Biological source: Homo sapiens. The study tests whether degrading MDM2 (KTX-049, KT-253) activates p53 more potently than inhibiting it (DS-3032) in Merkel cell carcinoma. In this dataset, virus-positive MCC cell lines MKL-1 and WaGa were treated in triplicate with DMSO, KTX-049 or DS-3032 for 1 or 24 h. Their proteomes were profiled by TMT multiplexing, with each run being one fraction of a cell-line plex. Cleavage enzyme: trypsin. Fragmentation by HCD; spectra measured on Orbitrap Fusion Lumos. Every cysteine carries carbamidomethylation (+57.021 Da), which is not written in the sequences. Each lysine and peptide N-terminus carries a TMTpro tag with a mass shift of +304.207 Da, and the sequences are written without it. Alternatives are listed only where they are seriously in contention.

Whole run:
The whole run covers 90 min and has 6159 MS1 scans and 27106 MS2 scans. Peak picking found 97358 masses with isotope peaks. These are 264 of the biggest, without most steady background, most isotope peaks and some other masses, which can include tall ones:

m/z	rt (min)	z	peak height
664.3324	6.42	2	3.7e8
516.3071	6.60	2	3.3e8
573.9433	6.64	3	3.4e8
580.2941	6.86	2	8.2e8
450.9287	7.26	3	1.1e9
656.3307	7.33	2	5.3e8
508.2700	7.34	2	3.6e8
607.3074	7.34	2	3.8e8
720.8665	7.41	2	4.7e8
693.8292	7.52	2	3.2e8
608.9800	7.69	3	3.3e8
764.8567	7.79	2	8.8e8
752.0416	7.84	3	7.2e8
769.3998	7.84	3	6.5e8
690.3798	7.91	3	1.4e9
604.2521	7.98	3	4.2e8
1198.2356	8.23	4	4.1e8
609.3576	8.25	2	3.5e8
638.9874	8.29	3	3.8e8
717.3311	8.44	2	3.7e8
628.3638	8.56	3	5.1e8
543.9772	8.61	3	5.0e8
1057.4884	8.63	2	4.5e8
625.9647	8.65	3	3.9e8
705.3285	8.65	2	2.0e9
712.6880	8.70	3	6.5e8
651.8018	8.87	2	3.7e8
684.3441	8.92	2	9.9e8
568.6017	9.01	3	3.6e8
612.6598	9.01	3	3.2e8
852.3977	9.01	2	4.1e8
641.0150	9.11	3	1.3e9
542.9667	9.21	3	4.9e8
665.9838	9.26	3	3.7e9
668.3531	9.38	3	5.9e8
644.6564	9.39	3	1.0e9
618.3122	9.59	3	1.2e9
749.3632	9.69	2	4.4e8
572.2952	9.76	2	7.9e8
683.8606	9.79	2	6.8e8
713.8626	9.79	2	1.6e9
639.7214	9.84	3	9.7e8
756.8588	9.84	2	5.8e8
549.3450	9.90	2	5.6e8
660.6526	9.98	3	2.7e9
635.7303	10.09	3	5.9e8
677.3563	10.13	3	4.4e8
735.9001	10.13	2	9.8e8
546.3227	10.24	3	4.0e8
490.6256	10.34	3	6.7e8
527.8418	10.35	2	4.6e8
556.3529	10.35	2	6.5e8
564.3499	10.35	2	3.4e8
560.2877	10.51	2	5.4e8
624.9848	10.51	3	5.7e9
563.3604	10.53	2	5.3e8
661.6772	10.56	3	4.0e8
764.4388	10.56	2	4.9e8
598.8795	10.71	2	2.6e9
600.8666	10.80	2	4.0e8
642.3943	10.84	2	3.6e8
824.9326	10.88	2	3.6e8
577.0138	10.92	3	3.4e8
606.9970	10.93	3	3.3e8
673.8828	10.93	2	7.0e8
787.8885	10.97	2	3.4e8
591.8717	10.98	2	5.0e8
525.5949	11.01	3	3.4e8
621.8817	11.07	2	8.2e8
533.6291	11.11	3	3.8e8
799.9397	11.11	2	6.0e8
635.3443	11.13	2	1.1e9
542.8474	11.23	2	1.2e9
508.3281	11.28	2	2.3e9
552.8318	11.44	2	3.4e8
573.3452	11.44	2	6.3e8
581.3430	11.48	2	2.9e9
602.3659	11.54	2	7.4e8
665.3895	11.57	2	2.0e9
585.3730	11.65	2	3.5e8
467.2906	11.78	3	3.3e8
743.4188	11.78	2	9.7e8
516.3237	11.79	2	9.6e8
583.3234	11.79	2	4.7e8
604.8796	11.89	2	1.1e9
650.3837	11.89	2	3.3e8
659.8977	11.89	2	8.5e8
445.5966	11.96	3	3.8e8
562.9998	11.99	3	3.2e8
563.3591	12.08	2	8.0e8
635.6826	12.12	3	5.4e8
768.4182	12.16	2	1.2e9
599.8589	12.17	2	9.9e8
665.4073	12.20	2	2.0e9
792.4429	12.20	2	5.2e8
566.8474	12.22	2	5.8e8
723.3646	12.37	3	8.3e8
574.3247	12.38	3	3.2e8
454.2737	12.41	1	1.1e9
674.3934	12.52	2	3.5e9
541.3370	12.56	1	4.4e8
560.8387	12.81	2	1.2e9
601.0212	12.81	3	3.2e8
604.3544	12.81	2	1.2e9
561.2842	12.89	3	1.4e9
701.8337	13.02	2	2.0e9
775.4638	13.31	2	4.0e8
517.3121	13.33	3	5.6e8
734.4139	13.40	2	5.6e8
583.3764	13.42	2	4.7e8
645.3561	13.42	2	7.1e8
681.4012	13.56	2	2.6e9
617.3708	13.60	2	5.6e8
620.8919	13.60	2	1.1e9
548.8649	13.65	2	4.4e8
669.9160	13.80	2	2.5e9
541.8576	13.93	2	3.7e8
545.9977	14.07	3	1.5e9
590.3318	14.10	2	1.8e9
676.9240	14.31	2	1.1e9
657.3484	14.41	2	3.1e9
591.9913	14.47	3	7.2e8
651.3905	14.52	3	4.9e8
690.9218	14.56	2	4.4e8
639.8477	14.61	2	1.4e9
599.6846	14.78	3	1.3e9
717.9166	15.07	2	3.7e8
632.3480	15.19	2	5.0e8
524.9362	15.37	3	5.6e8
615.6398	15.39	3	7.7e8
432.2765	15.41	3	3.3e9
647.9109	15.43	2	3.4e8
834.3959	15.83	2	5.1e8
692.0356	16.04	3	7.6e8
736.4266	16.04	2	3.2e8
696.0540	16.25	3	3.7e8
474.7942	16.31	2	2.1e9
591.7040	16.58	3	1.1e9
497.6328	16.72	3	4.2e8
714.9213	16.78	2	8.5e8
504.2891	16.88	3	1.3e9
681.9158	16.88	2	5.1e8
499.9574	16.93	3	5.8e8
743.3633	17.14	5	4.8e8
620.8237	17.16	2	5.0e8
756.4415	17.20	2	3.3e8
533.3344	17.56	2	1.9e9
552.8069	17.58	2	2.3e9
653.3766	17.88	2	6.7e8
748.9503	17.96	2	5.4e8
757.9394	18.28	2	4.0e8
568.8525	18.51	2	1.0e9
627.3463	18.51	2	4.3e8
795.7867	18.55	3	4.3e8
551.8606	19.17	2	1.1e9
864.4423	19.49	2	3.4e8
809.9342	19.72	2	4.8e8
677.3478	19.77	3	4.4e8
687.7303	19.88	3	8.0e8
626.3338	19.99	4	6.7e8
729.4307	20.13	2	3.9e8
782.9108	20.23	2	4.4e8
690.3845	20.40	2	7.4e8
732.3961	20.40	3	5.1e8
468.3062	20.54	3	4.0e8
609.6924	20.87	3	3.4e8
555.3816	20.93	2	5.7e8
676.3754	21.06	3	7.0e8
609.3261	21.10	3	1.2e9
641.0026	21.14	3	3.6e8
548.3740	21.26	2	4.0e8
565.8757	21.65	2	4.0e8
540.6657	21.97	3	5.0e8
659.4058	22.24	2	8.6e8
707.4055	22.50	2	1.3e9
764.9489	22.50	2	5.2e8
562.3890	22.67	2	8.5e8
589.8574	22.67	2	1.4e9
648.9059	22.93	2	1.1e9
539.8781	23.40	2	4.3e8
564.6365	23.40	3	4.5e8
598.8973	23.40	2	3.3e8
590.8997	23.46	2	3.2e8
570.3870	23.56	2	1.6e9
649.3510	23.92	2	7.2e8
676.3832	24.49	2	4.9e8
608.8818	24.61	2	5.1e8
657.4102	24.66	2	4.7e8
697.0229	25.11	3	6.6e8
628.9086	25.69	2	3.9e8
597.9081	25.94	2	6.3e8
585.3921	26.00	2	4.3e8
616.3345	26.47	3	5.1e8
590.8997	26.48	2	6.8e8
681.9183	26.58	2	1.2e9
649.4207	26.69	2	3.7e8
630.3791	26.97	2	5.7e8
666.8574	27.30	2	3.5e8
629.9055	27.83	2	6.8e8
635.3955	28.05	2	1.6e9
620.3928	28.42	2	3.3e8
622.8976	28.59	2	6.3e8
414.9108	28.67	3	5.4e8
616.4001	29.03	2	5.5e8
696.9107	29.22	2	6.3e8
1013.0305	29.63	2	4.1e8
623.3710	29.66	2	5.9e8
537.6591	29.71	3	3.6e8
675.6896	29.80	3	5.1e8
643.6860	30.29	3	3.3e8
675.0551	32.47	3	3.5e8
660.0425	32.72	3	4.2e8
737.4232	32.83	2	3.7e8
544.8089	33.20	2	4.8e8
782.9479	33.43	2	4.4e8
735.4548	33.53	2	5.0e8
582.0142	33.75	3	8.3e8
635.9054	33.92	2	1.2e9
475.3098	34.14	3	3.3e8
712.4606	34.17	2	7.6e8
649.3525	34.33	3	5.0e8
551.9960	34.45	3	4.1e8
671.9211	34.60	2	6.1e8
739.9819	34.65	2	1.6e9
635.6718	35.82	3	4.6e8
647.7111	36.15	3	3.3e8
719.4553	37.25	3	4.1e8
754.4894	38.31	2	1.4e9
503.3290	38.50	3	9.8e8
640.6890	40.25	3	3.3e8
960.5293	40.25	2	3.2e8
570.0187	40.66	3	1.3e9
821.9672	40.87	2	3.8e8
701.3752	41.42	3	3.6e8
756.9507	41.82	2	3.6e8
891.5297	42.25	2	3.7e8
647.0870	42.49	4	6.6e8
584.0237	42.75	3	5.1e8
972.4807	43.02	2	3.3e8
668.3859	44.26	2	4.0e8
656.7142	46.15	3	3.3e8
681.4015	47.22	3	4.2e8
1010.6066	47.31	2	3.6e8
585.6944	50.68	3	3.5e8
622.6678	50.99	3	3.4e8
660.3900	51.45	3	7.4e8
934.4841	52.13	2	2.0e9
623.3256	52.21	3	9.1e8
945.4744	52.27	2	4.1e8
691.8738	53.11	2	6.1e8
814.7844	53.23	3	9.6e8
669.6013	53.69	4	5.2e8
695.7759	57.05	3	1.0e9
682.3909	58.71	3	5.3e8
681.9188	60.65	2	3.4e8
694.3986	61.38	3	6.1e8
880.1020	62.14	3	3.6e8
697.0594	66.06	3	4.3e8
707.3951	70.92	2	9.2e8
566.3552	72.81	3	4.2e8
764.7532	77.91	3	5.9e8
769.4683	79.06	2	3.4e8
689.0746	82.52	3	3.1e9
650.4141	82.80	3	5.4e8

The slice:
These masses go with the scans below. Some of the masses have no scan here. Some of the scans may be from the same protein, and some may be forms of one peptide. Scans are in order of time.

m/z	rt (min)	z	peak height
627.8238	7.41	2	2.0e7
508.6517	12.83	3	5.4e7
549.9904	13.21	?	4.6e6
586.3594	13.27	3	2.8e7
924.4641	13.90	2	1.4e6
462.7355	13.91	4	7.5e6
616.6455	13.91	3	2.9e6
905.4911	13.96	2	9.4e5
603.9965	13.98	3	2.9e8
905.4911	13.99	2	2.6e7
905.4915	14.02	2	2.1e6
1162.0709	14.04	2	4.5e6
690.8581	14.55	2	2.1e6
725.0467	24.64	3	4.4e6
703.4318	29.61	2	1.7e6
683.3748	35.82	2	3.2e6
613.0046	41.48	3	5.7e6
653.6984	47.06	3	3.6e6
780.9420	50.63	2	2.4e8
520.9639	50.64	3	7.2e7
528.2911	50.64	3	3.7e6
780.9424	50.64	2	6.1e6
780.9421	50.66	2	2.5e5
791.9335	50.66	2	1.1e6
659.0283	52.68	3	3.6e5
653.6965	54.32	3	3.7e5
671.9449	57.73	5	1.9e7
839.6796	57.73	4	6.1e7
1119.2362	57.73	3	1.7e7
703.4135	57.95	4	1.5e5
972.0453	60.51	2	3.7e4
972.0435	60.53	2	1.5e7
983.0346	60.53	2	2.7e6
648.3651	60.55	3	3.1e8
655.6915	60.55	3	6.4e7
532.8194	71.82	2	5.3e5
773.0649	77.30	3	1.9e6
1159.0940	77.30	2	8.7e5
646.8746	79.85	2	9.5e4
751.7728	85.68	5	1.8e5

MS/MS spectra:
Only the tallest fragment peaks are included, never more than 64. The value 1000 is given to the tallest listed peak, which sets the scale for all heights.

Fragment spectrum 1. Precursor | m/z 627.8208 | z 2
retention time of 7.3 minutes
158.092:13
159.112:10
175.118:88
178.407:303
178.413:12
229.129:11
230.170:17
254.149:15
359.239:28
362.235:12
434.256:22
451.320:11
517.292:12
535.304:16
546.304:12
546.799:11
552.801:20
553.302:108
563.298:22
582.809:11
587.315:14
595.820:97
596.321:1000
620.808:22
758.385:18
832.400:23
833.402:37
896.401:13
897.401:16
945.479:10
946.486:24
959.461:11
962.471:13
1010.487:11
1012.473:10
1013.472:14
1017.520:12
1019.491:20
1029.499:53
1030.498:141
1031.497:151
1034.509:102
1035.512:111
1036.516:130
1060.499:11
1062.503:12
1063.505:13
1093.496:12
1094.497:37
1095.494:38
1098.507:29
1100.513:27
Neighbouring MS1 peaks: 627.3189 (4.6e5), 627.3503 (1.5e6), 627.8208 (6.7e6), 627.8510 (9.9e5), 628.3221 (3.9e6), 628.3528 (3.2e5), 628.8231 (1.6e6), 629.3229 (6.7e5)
First choice: EEM(ox)GELAR
Reliability: 90%
Fragment annotation: {"158.092": "y1-NH3", "175.118": "y1", "229.129": "y2-NH3", "359.239": "y3", "434.256": "b1", "535.304": "a2", "563.298": "b2", "595.820": "precursor-CH4SO^2", "832.400": "b5-CH4SO", "896.401": "b5", "945.479": "b6-CH4SO", "1062.503": "b7-H2O", "1063.505": "b7-H2O isotope"}

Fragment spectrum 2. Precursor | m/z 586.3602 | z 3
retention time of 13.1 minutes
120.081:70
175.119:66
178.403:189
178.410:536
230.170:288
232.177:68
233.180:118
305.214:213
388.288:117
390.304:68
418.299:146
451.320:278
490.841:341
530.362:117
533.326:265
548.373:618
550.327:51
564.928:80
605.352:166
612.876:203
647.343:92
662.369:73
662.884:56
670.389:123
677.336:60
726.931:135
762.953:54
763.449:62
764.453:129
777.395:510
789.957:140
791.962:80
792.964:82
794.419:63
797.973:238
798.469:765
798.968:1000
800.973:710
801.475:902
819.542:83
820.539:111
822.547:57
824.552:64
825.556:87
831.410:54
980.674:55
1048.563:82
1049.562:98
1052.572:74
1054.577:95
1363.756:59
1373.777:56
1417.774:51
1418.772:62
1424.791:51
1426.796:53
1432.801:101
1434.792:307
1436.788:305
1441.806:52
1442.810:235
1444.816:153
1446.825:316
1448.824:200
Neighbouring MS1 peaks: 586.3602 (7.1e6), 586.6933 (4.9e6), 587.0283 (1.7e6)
First choice: LN(deam)EDKPK
Reliability: 99%
Fragment annotation: {"305.214": "whole tag", "390.304": "a1", "418.299": "b1", "451.320": "y1", "490.841": "y3^2", "530.362": "y2-H2O", "533.326": "b2", "548.373": "y2", "605.352": "b5^2", "612.876": "y5^2", "662.369": "b3", "670.389": "y6^2", "777.395": "b4", "980.674": "y3"}

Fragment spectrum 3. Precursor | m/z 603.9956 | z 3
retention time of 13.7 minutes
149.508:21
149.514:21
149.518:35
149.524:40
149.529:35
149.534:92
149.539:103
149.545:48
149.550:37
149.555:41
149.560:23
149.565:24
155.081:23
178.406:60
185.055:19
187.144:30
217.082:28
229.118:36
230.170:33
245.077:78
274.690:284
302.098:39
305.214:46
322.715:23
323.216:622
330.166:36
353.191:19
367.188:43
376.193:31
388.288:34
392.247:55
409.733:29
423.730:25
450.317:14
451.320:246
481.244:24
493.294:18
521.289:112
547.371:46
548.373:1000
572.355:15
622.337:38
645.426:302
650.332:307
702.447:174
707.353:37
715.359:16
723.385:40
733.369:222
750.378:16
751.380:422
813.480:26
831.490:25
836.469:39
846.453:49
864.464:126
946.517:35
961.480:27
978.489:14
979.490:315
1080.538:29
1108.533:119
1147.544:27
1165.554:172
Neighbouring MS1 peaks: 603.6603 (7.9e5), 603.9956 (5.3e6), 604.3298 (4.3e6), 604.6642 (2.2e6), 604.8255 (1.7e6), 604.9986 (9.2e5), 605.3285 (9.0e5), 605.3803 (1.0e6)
First choice: SEETLDEGPPK
Reliability: 99%
Fragment annotation: {"155.081": "int GP", "217.082": "int DE-CO", "229.118": "int LD", "245.077": "int DE", "274.690": "y2^2", "302.098": "int DEG", "305.214": "whole tag", "323.216": "y3^2", "330.166": "int TLD", "392.247": "b1", "451.320": "y1", "493.294": "a2", "521.289": "b2", "548.373": "y2", "622.337": "a3", "645.426": "y3", "650.332": "b3", "702.447": "y4", "723.385": "a4", "733.369": "b4-H2O", "751.380": "b4", "813.480": "y5-H2O", "831.490": "y5", "836.469": "a5", "846.453": "b5-H2O", "864.464": "b5", "946.517": "y6", "961.480": "b6-H2O", "979.490": "b6", "1080.538": "a7", "1108.533": "b7", "1147.544": "b8-H2O", "1165.554": "b8"}

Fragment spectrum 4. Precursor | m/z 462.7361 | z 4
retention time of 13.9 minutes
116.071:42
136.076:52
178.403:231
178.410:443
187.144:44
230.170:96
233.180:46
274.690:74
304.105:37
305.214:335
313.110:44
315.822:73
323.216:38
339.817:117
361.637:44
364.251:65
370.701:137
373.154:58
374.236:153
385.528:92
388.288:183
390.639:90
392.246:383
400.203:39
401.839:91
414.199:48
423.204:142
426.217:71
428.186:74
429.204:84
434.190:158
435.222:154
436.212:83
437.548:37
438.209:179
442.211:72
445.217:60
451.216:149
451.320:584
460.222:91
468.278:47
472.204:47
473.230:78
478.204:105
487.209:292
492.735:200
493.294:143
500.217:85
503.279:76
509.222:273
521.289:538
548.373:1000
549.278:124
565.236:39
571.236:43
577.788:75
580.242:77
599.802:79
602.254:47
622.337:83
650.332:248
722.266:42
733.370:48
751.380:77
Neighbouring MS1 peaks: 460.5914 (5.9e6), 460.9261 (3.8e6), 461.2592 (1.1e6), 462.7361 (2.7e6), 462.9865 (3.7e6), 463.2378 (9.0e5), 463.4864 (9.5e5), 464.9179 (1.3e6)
Relative to scan 3, this peptide measures about 37.95 Da heavier. Shared peaks include that scan's b1, b2, b3, b4, y1, y2, y2^2 and y3^2.
First choice: SEETLDEGPPK with a calcium ion in place of two protons (+37.947 Da) (unlocalised)
Reliability: 90%
Fragment annotation: {"274.690": "y2^2", "305.214": "whole tag", "323.216": "y3^2", "364.251": "a1", "392.246": "b1", "426.217": "y5-H2O^2", "435.222": "y5^2", "451.320": "y1", "492.735": "y6^2", "493.294": "a2", "503.279": "b2-H2O", "521.289": "b2", "548.373": "y2", "549.278": "y7^2", "599.802": "y8^2", "622.337": "a3", "650.332": "b3", "733.370": "b4-H2O", "751.380": "b4"}

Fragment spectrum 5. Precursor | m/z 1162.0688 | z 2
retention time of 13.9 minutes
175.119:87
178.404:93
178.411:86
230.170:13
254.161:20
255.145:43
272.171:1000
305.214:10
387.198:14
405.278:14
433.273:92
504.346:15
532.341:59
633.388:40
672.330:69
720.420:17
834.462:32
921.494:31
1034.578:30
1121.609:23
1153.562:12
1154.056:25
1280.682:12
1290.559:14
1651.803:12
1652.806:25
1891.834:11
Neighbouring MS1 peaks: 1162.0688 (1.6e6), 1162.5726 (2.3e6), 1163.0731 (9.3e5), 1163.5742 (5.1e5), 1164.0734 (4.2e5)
First choice: QVTSNSLSGTQEDGLDDPR
Reliability: 99%
Fragment annotation: {"175.119": "y1", "254.161": "y2-H2O", "255.145": "y2-NH3", "272.171": "y2", "305.214": "whole tag", "387.198": "y3", "405.278": "a1", "433.273": "b1", "504.346": "a2", "532.341": "b2", "633.388": "b3", "672.330": "y6", "720.420": "b4", "834.462": "b5", "921.494": "b6", "1034.578": "b7", "1121.609": "b8", "1153.562": "precursor-NH3^2", "1154.056": "precursor-NH3^2 isotope", "1651.803": "b13"}

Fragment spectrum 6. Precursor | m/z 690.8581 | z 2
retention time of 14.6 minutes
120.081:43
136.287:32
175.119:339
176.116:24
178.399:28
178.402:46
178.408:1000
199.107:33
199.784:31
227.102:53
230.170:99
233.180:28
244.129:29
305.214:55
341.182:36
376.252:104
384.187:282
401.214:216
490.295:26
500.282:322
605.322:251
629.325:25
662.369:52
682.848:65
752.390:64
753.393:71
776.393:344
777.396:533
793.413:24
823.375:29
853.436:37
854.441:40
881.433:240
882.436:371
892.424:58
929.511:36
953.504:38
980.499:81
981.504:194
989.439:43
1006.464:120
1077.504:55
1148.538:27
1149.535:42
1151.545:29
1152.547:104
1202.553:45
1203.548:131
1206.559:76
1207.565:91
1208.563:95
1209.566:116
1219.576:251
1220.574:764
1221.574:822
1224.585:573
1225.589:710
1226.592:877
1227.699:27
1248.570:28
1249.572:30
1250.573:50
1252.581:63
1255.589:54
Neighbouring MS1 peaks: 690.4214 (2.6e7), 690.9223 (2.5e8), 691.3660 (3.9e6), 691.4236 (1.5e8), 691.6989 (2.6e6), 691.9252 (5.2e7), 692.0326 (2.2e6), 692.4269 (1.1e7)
First choice: ANDFEVPER
Reliability: 99%
Fragment annotation: {"120.081": "immonium F", "175.119": "y1", "305.214": "whole tag", "376.252": "b1", "384.187": "y3-NH3", "401.214": "y3", "490.295": "b2", "500.282": "y4", "605.322": "b3", "629.325": "y5", "752.390": "b4", "776.393": "y6", "853.436": "a5", "854.441": "a5 isotope", "881.433": "b5", "980.499": "b6"}

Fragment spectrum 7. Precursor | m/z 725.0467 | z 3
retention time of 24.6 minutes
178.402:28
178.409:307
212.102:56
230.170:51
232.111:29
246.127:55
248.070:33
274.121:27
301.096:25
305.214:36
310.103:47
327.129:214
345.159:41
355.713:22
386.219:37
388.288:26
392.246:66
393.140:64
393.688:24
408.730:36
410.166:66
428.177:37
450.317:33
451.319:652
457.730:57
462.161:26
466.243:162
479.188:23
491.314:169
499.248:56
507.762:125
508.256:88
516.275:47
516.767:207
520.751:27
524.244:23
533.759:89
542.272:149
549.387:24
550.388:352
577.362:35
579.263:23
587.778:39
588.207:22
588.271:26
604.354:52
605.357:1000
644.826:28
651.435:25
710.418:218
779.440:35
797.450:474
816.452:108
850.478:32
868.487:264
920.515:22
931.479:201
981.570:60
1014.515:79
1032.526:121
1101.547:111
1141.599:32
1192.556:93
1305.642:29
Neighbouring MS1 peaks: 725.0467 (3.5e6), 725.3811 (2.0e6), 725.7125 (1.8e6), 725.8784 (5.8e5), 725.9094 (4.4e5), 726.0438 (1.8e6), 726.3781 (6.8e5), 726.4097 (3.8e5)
First choice: SVNPNDTCLASCVK
Reliability: 99%
Fragment annotation: {"212.102": "int NP", "246.127": "int CL-CO", "248.070": "int SC", "274.121": "int CL", "305.214": "whole tag", "327.129": "int PND", "345.159": "int CLA", "355.713": "y3^2", "392.246": "b1", "428.177": "int PNDT", "451.319": "y1", "491.314": "b2", "550.388": "y2", "577.362": "a3", "588.207": "int PNDTC", "605.357": "b3", "710.418": "y3", "779.440": "y4-H2O", "797.450": "y4", "816.452": "b5", "850.478": "y5-H2O", "868.487": "y5", "931.479": "b6", "981.570": "y6", "1014.515": "b7-H2O", "1032.526": "b7", "1141.599": "y7", "1192.556": "b8", "1305.642": "b9"}

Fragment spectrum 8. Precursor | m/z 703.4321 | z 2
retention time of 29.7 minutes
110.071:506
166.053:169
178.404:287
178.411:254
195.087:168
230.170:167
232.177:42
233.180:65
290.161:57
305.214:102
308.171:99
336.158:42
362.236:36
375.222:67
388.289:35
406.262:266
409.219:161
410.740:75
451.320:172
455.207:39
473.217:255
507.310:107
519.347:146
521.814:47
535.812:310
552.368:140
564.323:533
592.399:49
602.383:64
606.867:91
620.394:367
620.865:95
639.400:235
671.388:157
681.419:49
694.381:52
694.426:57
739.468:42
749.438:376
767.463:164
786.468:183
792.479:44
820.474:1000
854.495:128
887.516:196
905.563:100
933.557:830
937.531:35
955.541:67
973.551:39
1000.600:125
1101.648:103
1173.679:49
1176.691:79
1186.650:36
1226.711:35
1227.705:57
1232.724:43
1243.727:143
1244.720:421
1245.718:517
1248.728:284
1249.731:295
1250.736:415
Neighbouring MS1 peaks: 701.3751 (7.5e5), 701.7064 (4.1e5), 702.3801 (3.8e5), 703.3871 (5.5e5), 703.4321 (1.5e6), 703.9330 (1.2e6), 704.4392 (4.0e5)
First choice: TLTFSTK
Reliability: 99%
Fragment annotation: {"305.214": "whole tag", "336.158": "int TFS", "406.262": "b1", "451.320": "y1", "519.347": "b2", "552.368": "y2", "592.399": "a3", "602.383": "b3-H2O", "620.394": "b3", "639.400": "y3", "694.426": "precursor-H2O^2", "739.468": "a4", "767.463": "b4", "786.468": "y4", "854.495": "b5", "887.516": "y5", "937.531": "b6-H2O", "955.541": "b6", "1000.600": "y6"}

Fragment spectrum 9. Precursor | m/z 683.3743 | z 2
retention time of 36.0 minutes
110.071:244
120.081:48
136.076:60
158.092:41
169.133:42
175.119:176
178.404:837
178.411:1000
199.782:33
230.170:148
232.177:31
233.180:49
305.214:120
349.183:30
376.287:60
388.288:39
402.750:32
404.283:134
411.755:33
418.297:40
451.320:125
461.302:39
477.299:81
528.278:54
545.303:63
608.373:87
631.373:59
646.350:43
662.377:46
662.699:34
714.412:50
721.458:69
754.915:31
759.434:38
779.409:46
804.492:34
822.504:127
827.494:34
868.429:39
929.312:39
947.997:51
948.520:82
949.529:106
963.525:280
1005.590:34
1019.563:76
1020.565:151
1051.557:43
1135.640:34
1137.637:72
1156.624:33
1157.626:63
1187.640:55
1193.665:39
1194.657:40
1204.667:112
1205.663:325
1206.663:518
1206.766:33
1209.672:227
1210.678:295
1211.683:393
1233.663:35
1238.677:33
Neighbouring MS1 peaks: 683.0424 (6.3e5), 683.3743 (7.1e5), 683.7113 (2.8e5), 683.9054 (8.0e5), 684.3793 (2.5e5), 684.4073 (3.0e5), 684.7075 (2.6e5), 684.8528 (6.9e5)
First choice: unknown

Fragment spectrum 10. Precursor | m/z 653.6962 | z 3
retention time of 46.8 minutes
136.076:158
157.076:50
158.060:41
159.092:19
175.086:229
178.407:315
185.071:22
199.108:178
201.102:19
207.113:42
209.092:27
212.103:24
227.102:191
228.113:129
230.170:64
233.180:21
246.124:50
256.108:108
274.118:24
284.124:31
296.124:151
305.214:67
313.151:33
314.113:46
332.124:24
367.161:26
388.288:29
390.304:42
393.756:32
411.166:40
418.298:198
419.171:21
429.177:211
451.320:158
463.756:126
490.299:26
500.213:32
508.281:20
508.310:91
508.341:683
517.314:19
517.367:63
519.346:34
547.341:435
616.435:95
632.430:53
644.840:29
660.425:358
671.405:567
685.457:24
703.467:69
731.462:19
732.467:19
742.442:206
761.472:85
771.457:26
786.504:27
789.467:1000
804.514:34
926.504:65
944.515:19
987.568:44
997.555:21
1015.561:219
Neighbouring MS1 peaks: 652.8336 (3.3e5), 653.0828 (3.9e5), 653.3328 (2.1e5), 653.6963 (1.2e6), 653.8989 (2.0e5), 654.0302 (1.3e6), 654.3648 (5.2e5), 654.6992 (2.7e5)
First choice: LEIEPEW(ox)AYGK
Reliability: 90%
Fragment annotation: {"136.076": "immonium Y", "159.092": "immonium W", "199.108": "int EP-CO", "209.092": "int EP-H2O", "227.102": "int EP", "246.124": "int W(ox)A-CO", "274.118": "int W(ox)A", "305.214": "whole tag", "314.113": "int EW(ox)-H2O", "332.124": "int EW(ox)", "390.304": "a1", "411.166": "int PEW(ox)-H2O", "418.298": "b1", "429.177": "int PEW(ox)", "451.320": "y1", "500.213": "int PEW(ox)A", "508.341": "y2", "519.346": "a2", "547.341": "b2", "632.430": "a3", "660.425": "b3", "671.405": "y3", "742.442": "y4", "761.472": "a4", "771.457": "b4-H2O", "789.467": "b4", "944.515": "y5", "987.568": "a6", "997.555": "b6-H2O", "1015.561": "b6"}

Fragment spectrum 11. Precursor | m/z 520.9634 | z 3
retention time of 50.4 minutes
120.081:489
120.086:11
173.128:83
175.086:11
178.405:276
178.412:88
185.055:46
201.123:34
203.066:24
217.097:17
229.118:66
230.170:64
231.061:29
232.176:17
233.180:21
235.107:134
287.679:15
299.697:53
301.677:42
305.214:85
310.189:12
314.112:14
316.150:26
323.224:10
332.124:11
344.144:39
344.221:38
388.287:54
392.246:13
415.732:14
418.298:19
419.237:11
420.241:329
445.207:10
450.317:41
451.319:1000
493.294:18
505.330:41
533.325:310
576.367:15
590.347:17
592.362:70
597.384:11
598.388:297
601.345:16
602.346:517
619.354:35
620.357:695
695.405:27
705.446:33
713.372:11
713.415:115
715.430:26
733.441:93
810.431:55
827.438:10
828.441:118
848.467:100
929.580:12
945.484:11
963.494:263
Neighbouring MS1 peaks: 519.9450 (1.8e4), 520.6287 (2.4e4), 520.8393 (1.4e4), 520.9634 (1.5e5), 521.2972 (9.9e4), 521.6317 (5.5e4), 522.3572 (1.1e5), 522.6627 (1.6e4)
First choice: DLSLDDFK
Reliability: 99%
Fragment annotation: {"120.081": "immonium F", "173.128": "int LS-CO", "201.123": "int LS", "203.066": "int DD-CO", "229.118": "int LD", "231.061": "int DD", "299.697": "y2^2", "305.214": "whole tag", "316.150": "int SLD", "344.144": "int LDD", "392.246": "a1", "420.241": "b1", "451.319": "y1", "505.330": "a2", "533.325": "b2", "592.362": "a3", "598.388": "y2", "602.346": "b3-H2O", "620.357": "b3", "695.405": "y3-H2O", "705.446": "a4", "713.415": "y3", "715.430": "b4-H2O", "733.441": "b4", "810.431": "y4-H2O", "828.441": "y4", "848.467": "b5", "945.484": "b6-H2O", "963.494": "b6"}

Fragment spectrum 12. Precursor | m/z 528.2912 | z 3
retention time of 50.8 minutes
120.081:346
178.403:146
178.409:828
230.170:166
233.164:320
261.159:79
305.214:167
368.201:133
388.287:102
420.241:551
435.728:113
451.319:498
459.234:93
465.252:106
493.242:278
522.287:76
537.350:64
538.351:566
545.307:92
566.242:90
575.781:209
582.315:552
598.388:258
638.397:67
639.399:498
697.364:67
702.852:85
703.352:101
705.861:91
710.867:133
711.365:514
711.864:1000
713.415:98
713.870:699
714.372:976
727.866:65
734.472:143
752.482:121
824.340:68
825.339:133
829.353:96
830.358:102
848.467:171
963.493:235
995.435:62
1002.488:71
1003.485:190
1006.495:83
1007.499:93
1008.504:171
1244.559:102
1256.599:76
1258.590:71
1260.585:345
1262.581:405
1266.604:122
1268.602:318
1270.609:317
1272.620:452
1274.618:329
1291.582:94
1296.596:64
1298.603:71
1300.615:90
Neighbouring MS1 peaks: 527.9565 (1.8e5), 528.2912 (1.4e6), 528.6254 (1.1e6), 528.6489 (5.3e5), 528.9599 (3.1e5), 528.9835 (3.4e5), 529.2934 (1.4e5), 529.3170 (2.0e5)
Against scan 11, this peptide measures about 21.98 Da heavier. The peaks in common include that scan's b1, b5, y1 and y2.
First choice: DLSLDDFK with a sodium ion in place of a proton (+21.982 Da); the site is not settled
Reliability: 90%
Fragment annotation: {"120.081": "immonium F", "305.214": "whole tag", "368.201": "y3^2", "420.241": "b1", "451.319": "y1", "522.287": "precursor-H2O^3", "582.315": "y7^2", "598.388": "y2", "848.467": "b5"}

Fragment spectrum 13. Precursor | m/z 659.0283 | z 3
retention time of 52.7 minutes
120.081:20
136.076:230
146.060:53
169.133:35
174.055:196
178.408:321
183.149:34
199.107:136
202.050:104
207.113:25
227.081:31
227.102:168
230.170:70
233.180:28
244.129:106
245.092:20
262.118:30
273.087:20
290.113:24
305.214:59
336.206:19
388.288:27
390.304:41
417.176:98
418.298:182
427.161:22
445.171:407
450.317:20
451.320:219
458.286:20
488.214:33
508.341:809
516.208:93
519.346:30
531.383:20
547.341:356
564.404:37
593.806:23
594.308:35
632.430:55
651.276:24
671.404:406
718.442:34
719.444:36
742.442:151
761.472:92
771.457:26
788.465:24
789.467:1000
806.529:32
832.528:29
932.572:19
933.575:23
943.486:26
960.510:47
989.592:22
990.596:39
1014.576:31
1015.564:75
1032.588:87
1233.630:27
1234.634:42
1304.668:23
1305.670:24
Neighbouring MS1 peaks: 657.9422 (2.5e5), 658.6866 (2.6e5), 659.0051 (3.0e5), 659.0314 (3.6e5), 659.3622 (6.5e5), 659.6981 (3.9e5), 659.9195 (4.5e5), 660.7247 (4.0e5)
Compared with scan 10, the neutral mass is about 16.00 Da heavier. The peaks in common include that scan's b1, b2, b4, b6, y1, y2, y3 and y4. Moved by the same mass: that scan's y5 to 960.510.
First choice: LEIEPEW(diox)AYGK
Reliability: 90%
Fragment annotation: {"136.076": "immonium Y", "199.107": "int EP-CO", "227.102": "int EP", "262.118": "int W(diox)A-CO", "290.113": "int W(diox)A", "305.214": "whole tag", "336.206": "y3^2", "390.304": "a1", "418.298": "b1", "427.161": "int PEW(diox)-H2O", "445.171": "int PEW(diox)", "451.320": "y1", "508.341": "y2", "516.208": "int PEW(diox)A", "519.346": "a2", "547.341": "b2", "593.806": "y7^2", "632.430": "a3", "671.404": "y3", "742.442": "y4", "761.472": "a4", "771.457": "b4-H2O", "789.467": "b4", "943.486": "y5-NH3", "960.510": "y5", "1015.564": "b6", "1233.630": "b7", "1304.668": "b8", "1305.670": "b8 isotope"}

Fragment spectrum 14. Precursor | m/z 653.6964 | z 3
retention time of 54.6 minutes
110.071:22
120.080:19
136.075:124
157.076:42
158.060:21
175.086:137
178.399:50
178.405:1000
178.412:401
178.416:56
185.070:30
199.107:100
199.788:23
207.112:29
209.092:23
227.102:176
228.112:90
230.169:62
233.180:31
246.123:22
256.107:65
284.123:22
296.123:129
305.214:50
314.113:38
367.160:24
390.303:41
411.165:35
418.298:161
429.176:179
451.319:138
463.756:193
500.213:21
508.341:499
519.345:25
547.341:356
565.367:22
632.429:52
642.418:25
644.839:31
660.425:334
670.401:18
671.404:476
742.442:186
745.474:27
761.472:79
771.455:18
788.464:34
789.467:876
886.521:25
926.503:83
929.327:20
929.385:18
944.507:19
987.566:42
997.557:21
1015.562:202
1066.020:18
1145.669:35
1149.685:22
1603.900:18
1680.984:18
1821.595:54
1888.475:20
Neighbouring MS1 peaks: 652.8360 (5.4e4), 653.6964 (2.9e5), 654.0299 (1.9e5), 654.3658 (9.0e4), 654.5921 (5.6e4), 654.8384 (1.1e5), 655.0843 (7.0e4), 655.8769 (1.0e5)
Same precursor as scan 10, but 8 min later. Shared peaks include that scan's b3, b4, b6, y1, y2, y3, y4 and y5.
First choice: LEIEPEW(ox)AYGK
Reliability: 90%
Fragment annotation: {"136.075": "immonium Y", "199.107": "int EP-CO", "209.092": "int EP-H2O", "227.102": "int EP", "305.214": "whole tag", "390.303": "a1", "411.165": "int PEW(ox)-H2O", "418.298": "b1", "429.176": "int PEW(ox)", "451.319": "y1", "500.213": "int PEW(ox)A", "508.341": "y2", "519.345": "a2", "547.341": "b2", "632.429": "a3", "642.418": "b3-H2O", "660.425": "b3", "671.404": "y3", "742.442": "y4", "761.472": "a4", "771.455": "b4-H2O", "789.467": "b4", "886.521": "b5", "944.507": "y5", "987.566": "a6", "997.557": "b6-H2O", "1015.562": "b6"}

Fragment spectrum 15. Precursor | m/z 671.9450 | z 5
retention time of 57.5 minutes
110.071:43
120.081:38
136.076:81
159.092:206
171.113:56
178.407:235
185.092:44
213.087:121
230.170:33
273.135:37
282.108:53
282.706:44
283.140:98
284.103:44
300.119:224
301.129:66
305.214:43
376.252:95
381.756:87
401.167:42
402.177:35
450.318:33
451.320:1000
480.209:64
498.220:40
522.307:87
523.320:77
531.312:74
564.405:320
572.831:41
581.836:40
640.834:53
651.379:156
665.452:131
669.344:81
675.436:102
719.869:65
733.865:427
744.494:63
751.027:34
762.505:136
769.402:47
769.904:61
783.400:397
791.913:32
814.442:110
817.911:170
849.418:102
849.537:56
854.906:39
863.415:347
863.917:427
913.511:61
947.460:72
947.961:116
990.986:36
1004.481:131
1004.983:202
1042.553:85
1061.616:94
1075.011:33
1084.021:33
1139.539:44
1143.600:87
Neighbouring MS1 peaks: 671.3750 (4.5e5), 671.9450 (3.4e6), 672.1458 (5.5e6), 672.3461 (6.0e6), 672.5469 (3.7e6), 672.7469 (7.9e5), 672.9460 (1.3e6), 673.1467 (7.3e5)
First choice: AFQYVETHGEVCPANWTPDSPTIK
Reliability: 99%
Fragment annotation: {"110.071": "immonium H", "120.081": "immonium F", "136.076": "immonium Y", "159.092": "immonium W", "185.092": "int SP", "213.087": "int PD", "273.135": "int NW-CO", "282.108": "int PDS-H2O", "282.706": "y2^2", "283.140": "int PAN", "300.119": "int PDS", "301.129": "int NW", "305.214": "whole tag", "376.252": "b1", "381.756": "y4^2", "401.167": "int TPDS", "402.177": "int NWT", "451.320": "y1", "498.220": "int PDSPT", "522.307": "y7-H2O^2", "523.320": "b2", "531.312": "y7^2", "564.405": "y2", "572.831": "y8-H2O^2", "581.836": "y8^2", "640.834": "b8^2", "651.379": "b3", "665.452": "y3", "669.344": "b9^2", "733.865": "b10^2", "744.494": "y4-H2O", "762.505": "y4", "783.400": "b11^2", "814.442": "b4", "849.537": "y5", "854.906": "b12-NH3^2", "863.415": "b12^2", "863.917": "b12^2 isotope", "913.511": "b5", "947.460": "b14^2", "947.961": "b14^2 isotope", "1004.481": "b15^2", "1004.983": "b15^2 isotope", "1042.553": "b6", "1061.616": "y7", "1139.539": "b17-NH3^2", "1143.600": "b7"}

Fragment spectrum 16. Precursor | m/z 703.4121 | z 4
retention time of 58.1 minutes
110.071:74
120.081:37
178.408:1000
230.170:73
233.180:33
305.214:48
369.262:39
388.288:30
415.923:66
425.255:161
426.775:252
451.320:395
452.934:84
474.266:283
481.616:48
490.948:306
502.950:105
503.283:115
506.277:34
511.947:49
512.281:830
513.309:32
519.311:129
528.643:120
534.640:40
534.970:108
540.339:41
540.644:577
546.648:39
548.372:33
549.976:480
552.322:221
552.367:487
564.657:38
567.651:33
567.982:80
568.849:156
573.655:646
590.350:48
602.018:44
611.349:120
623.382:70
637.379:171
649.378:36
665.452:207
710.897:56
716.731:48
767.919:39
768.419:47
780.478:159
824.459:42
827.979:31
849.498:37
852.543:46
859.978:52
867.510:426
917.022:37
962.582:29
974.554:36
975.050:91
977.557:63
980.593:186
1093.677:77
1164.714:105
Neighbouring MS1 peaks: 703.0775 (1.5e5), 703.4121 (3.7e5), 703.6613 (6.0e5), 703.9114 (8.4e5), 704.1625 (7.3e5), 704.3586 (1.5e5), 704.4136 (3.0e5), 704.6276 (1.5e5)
First choice: KNGGLGHM(ox)NIALLSDLTK
Reliability: 99%
Fragment annotation: {"110.071": "immonium H", "305.214": "whole tag", "369.262": "b1^2", "425.255": "y5-H2O^2", "451.320": "y1", "552.367": "y2", "665.452": "y3", "780.478": "y4", "849.498": "y5-H2O", "867.510": "y5", "962.582": "y6-H2O", "980.593": "y6", "1093.677": "y7", "1164.714": "y8"}

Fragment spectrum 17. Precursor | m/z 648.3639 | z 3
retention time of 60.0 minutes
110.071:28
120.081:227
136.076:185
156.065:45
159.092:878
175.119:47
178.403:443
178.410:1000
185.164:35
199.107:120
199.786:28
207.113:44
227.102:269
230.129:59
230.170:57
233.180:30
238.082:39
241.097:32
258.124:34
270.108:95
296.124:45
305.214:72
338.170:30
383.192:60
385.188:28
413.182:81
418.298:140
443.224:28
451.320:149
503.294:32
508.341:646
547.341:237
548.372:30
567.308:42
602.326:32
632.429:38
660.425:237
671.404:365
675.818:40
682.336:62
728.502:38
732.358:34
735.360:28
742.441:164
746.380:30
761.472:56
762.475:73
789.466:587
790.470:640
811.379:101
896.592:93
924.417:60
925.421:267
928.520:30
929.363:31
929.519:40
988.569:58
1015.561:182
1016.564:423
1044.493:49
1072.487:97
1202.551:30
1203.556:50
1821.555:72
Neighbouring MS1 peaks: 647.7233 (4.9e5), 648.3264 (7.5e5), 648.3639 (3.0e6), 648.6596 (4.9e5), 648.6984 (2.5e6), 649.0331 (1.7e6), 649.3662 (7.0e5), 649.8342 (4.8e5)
Against scan 10, the neutral mass is about 16.00 Da lighter. Shared peaks include that scan's b2, b3, b4, b6, y1, y2, y3 and y4. Moved by the same mass: scan 10's y5 to 928.520.
First choice: LEIEPEWAYGK
Reliability: 99%
Fragment annotation: {"136.076": "immonium Y", "159.092": "immonium W", "199.107": "int EP-CO", "227.102": "int EP", "230.129": "int WA-CO", "258.124": "int WA", "305.214": "whole tag", "413.182": "int PEW", "418.298": "b1", "451.320": "y1", "508.341": "y2", "547.341": "b2", "632.429": "a3", "660.425": "b3", "671.404": "y3", "742.441": "y4", "761.472": "a4", "789.466": "b4", "928.520": "y5", "1015.561": "b6"}

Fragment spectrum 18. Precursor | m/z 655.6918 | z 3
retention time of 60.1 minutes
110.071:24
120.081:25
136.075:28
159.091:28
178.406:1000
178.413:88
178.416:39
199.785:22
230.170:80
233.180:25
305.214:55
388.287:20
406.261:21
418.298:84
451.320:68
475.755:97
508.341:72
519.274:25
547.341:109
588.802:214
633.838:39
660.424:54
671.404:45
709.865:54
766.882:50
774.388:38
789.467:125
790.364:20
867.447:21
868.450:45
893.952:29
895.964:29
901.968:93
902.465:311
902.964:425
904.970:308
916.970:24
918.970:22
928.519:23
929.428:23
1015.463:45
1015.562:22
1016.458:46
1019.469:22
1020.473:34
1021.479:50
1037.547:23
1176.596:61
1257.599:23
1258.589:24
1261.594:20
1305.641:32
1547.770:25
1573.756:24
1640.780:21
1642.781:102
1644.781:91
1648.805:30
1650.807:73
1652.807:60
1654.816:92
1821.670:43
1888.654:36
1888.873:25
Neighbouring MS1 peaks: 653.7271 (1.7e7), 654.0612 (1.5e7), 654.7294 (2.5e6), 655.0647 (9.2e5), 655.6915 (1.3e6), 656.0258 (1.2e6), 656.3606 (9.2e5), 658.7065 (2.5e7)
Relative to scan 17, the neutral mass is about 21.98 Da heavier. The peaks in common include that scan's b1, b2, b3, b4, y1, y2, y3 and y5. Shifted by that mass: scan 17's b6 to 1037.547.
First choice: LEIEPEWAYGK and a sodium ion in place of a proton (+21.982 Da), position not fixed by the fragments
Reliability: 90%
Fragment annotation: {"136.075": "immonium Y", "159.091": "immonium W", "305.214": "whole tag", "418.298": "b1", "451.320": "y1", "508.341": "y2", "547.341": "b2", "588.802": "y7^2", "660.424": "b3", "671.404": "y3", "709.865": "y9^2", "774.388": "y10^2", "789.467": "b4", "928.519": "y5", "1037.547": "b6", "1176.596": "y7", "1305.641": "y8", "1547.770": "y10"}

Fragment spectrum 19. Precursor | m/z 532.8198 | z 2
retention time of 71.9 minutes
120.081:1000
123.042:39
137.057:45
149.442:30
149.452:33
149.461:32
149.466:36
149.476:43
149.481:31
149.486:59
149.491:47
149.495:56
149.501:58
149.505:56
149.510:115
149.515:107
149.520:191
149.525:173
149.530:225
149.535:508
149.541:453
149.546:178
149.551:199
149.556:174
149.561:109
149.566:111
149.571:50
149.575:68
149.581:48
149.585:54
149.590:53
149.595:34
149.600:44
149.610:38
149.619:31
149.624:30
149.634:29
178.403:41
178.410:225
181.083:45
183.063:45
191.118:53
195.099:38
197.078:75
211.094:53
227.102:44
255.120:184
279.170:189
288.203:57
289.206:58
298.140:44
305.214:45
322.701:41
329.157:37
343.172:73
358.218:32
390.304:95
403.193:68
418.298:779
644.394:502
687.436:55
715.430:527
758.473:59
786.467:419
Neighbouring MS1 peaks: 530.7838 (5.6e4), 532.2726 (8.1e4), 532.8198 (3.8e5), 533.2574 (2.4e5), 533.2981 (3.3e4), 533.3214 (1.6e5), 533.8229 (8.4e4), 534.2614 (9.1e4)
First choice: LPEAAFL
Reliability: 80%
Other candidates: something else [20%]
Fragment annotation: {"120.081": "immonium F", "227.102": "int PE", "279.170": "y2", "298.140": "int PEA", "305.214": "whole tag", "390.304": "a1", "418.298": "b1", "644.394": "b3", "687.436": "a4", "715.430": "b4", "758.473": "a5", "786.467": "b5"}

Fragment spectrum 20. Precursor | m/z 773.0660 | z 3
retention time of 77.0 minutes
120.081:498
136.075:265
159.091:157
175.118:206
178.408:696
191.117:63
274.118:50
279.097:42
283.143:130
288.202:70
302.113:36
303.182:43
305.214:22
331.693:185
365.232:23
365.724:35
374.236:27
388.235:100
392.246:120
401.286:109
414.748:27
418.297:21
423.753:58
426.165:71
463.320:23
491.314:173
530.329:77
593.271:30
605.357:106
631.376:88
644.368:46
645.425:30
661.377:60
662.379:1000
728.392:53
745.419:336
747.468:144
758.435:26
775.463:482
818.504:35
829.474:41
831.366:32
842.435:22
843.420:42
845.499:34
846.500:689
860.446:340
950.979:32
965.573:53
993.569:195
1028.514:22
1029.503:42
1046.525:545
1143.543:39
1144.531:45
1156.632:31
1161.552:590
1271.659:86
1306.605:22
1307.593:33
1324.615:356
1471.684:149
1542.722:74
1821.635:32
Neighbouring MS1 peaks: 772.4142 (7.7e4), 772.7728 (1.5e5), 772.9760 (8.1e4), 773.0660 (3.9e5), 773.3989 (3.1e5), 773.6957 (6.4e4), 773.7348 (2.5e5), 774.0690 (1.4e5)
First choice: SVNGLAFYDWDNTELIR
Reliability: 99%
Fragment annotation: {"120.081": "immonium F", "136.075": "immonium Y", "159.091": "immonium W", "175.118": "y1", "274.118": "int DW-CO", "279.097": "int YD", "288.202": "y2", "302.113": "int DW", "305.214": "whole tag", "392.246": "b1", "401.286": "y3", "426.165": "int FYD", "463.320": "a2", "491.314": "b2", "530.329": "y4", "605.357": "b3", "631.376": "y5", "644.368": "b4-H2O", "662.379": "b4", "728.392": "y6-NH3", "745.419": "y6", "747.468": "a5", "758.435": "b5-NH3", "775.463": "b5", "818.504": "a6", "829.474": "b6-NH3", "842.435": "y7-H2O", "843.420": "y7-NH3", "846.500": "b6", "860.446": "y7", "965.573": "a7", "993.569": "b7", "1028.514": "y8-H2O", "1029.503": "y8-NH3", "1046.525": "y8", "1143.543": "y9-H2O", "1144.531": "y9-NH3", "1156.632": "b8", "1161.552": "y9", "1271.659": "b9", "1306.605": "y10-H2O", "1307.593": "y10-NH3", "1324.615": "y10", "1471.684": "y11", "1542.722": "y12"}

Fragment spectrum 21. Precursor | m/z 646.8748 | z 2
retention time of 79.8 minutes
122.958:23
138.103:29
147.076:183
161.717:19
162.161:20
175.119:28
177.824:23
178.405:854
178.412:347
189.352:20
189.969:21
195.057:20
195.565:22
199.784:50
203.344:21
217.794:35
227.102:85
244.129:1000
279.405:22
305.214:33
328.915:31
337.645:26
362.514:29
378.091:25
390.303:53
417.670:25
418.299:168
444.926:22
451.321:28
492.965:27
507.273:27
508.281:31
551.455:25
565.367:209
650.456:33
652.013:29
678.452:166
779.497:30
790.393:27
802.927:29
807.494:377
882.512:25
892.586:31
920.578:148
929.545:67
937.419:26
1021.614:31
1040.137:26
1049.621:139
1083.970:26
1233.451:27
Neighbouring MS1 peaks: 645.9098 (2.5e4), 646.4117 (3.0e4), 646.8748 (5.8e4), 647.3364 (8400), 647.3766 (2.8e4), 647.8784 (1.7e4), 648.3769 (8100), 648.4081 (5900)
First choice: LFLELEPQ
Reliability: 99%
Fragment annotation: {"147.076": "y1", "227.102": "y2-NH3", "244.129": "y2", "305.214": "whole tag", "390.303": "a1", "418.299": "b1", "565.367": "b2", "650.456": "a3", "678.452": "b3", "779.497": "a4", "807.494": "b4", "892.586": "a5", "920.578": "b5", "1049.621": "b6"}

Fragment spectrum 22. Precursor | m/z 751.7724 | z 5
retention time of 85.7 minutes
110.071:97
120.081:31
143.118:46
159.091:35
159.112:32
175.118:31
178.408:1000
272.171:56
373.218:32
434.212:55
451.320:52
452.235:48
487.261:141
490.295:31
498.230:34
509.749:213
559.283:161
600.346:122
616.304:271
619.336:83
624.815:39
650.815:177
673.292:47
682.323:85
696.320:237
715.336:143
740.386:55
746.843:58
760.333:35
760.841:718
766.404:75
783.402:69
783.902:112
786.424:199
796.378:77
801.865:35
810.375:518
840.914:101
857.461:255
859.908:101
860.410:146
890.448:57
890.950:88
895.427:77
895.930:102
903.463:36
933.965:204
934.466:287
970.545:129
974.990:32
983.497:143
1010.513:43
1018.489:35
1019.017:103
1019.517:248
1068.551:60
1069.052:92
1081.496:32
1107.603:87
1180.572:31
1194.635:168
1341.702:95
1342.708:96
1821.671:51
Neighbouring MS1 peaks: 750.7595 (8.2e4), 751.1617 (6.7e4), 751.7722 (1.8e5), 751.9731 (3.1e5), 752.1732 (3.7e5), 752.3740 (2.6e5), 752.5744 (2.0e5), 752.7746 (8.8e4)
First choice: ANEFHDVNCEVVAVSVDSHFSHLAWINTPR
Reliability: 99%
Fragment annotation: {"110.071": "immonium H", "120.081": "immonium F", "159.091": "immonium W", "175.118": "y1", "272.171": "y2", "373.218": "y3", "452.235": "b5^2", "487.261": "y4", "490.295": "b2", "509.749": "b6^2", "559.283": "b7^2", "600.346": "y5", "616.304": "b8^2", "619.336": "b3", "696.320": "b9^2", "760.841": "b10^2", "766.404": "b4", "783.402": "y13^2", "783.902": "y13^2 isotope", "786.424": "y6", "801.865": "b11-NH3^2", "810.375": "b11^2", "840.914": "y14^2", "857.461": "y7", "859.908": "b12^2", "860.410": "b12^2 isotope", "890.448": "y15^2", "890.950": "y15^2 isotope", "895.427": "b13^2", "895.930": "b13^2 isotope", "903.463": "b5", "933.965": "y16^2", "934.466": "y16^2 isotope", "970.545": "y8", "974.990": "y17-NH3^2", "983.497": "y17^2", "1010.513": "y18-NH3^2", "1018.489": "b6", "1019.017": "y18^2", "1019.517": "y18^2 isotope", "1068.551": "y19^2", "1069.052": "y19^2 isotope", "1107.603": "y9", "1194.635": "y10", "1341.702": "y11", "1342.708": "y11 isotope"}

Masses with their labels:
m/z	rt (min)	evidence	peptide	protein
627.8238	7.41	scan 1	EEM(ox)GELAR	MYO18A
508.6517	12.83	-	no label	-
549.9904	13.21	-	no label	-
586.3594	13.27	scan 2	LN(deam)EDKPK	FKBP3
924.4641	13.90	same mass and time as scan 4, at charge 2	SEETLDEGPPK, carrying a calcium ion in place of two protons (+37.947 Da) at an undetermined site	FKBP3
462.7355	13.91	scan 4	SEETLDEGPPK, carrying a calcium ion in place of two protons (+37.947 Da) at an undetermined site	FKBP3
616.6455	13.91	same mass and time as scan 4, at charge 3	SEETLDEGPPK with a calcium ion in place of two protons (+37.947 Da); the site is not settled	FKBP3
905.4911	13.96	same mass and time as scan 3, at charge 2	SEETLDEGPPK	FKBP3
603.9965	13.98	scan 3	SEETLDEGPPK	FKBP3
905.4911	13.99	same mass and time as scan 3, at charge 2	SEETLDEGPPK	FKBP3
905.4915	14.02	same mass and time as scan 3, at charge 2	SEETLDEGPPK	FKBP3
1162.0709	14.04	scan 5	QVTSNSLSGTQEDGLDDPR	LRPAP1
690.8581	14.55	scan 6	ANDFEVPER	PROX1
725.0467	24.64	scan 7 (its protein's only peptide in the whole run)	SVNPNDTCLASCVK	TSPAN13 (rests on one peptide)
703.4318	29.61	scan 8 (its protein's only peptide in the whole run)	TLTFSTK	BSPRY (rests on one peptide)
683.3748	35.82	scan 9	no label	-
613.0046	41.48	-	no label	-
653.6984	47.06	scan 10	LEIEPEW(ox)AYGK	FKBP3
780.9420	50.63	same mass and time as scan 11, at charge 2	DLSLDDFK	PRDX3
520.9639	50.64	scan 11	DLSLDDFK	PRDX3
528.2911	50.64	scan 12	DLSLDDFK and a sodium ion in place of a proton (+21.982 Da), position not fixed by the fragments	PRDX3
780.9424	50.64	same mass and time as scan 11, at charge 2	DLSLDDFK	PRDX3
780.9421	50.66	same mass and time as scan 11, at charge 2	DLSLDDFK	PRDX3
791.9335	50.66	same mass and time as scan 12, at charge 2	DLSLDDFK + a sodium ion in place of a proton (+21.982 Da) (site open)	PRDX3
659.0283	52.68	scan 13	LEIEPEW(diox)AYGK	FKBP3
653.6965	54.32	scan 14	LEIEPEW(ox)AYGK	FKBP3
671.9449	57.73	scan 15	AFQYVETHGEVCPANWTPDSPTIK	PRDX3
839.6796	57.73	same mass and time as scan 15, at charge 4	AFQYVETHGEVCPANWTPDSPTIK	PRDX3
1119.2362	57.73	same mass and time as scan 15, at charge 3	AFQYVETHGEVCPANWTPDSPTIK	PRDX3
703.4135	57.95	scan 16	KNGGLGHM(ox)NIALLSDLTK	PRDX3
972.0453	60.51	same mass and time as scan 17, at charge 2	LEIEPEWAYGK	FKBP3
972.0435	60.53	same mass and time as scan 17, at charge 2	LEIEPEWAYGK	FKBP3
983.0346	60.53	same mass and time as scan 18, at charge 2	LEIEPEWAYGK, carrying a sodium ion in place of a proton (+21.982 Da) at an undetermined site	FKBP3
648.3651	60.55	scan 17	LEIEPEWAYGK	FKBP3
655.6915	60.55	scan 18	LEIEPEWAYGK, carrying a sodium ion in place of a proton (+21.982 Da) at an undetermined site	FKBP3
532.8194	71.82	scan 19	LPEAAFL (uncertain)	COPB2, if the peptide is right
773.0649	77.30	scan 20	SVNGLAFYDWDNTELIR	COPB2
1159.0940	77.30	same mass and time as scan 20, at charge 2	SVNGLAFYDWDNTELIR	COPB2
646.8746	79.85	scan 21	LFLELEPQ	GPS1
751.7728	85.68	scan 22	ANEFHDVNCEVVAVSVDSHFSHLAWINTPR	PRDX3

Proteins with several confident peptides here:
- Scans 2, 3, 4, 10, 13, 14, 17 and 18: 3 peptides of Peptidyl-prolyl cis-trans isomerase FKBP3 (FKBP3, Q00688). These scans cover residues 90-96, 100-110 and 190-200 of its 224 residues.
- Scans 11, 12, 15, 16 and 22: 4 peptides of Thioredoxin-dependent peroxide reductase, mitochondrial (PRDX3, P30048). These scans cover residues 84-91, 119-166 and 218-241 of its 256 residues.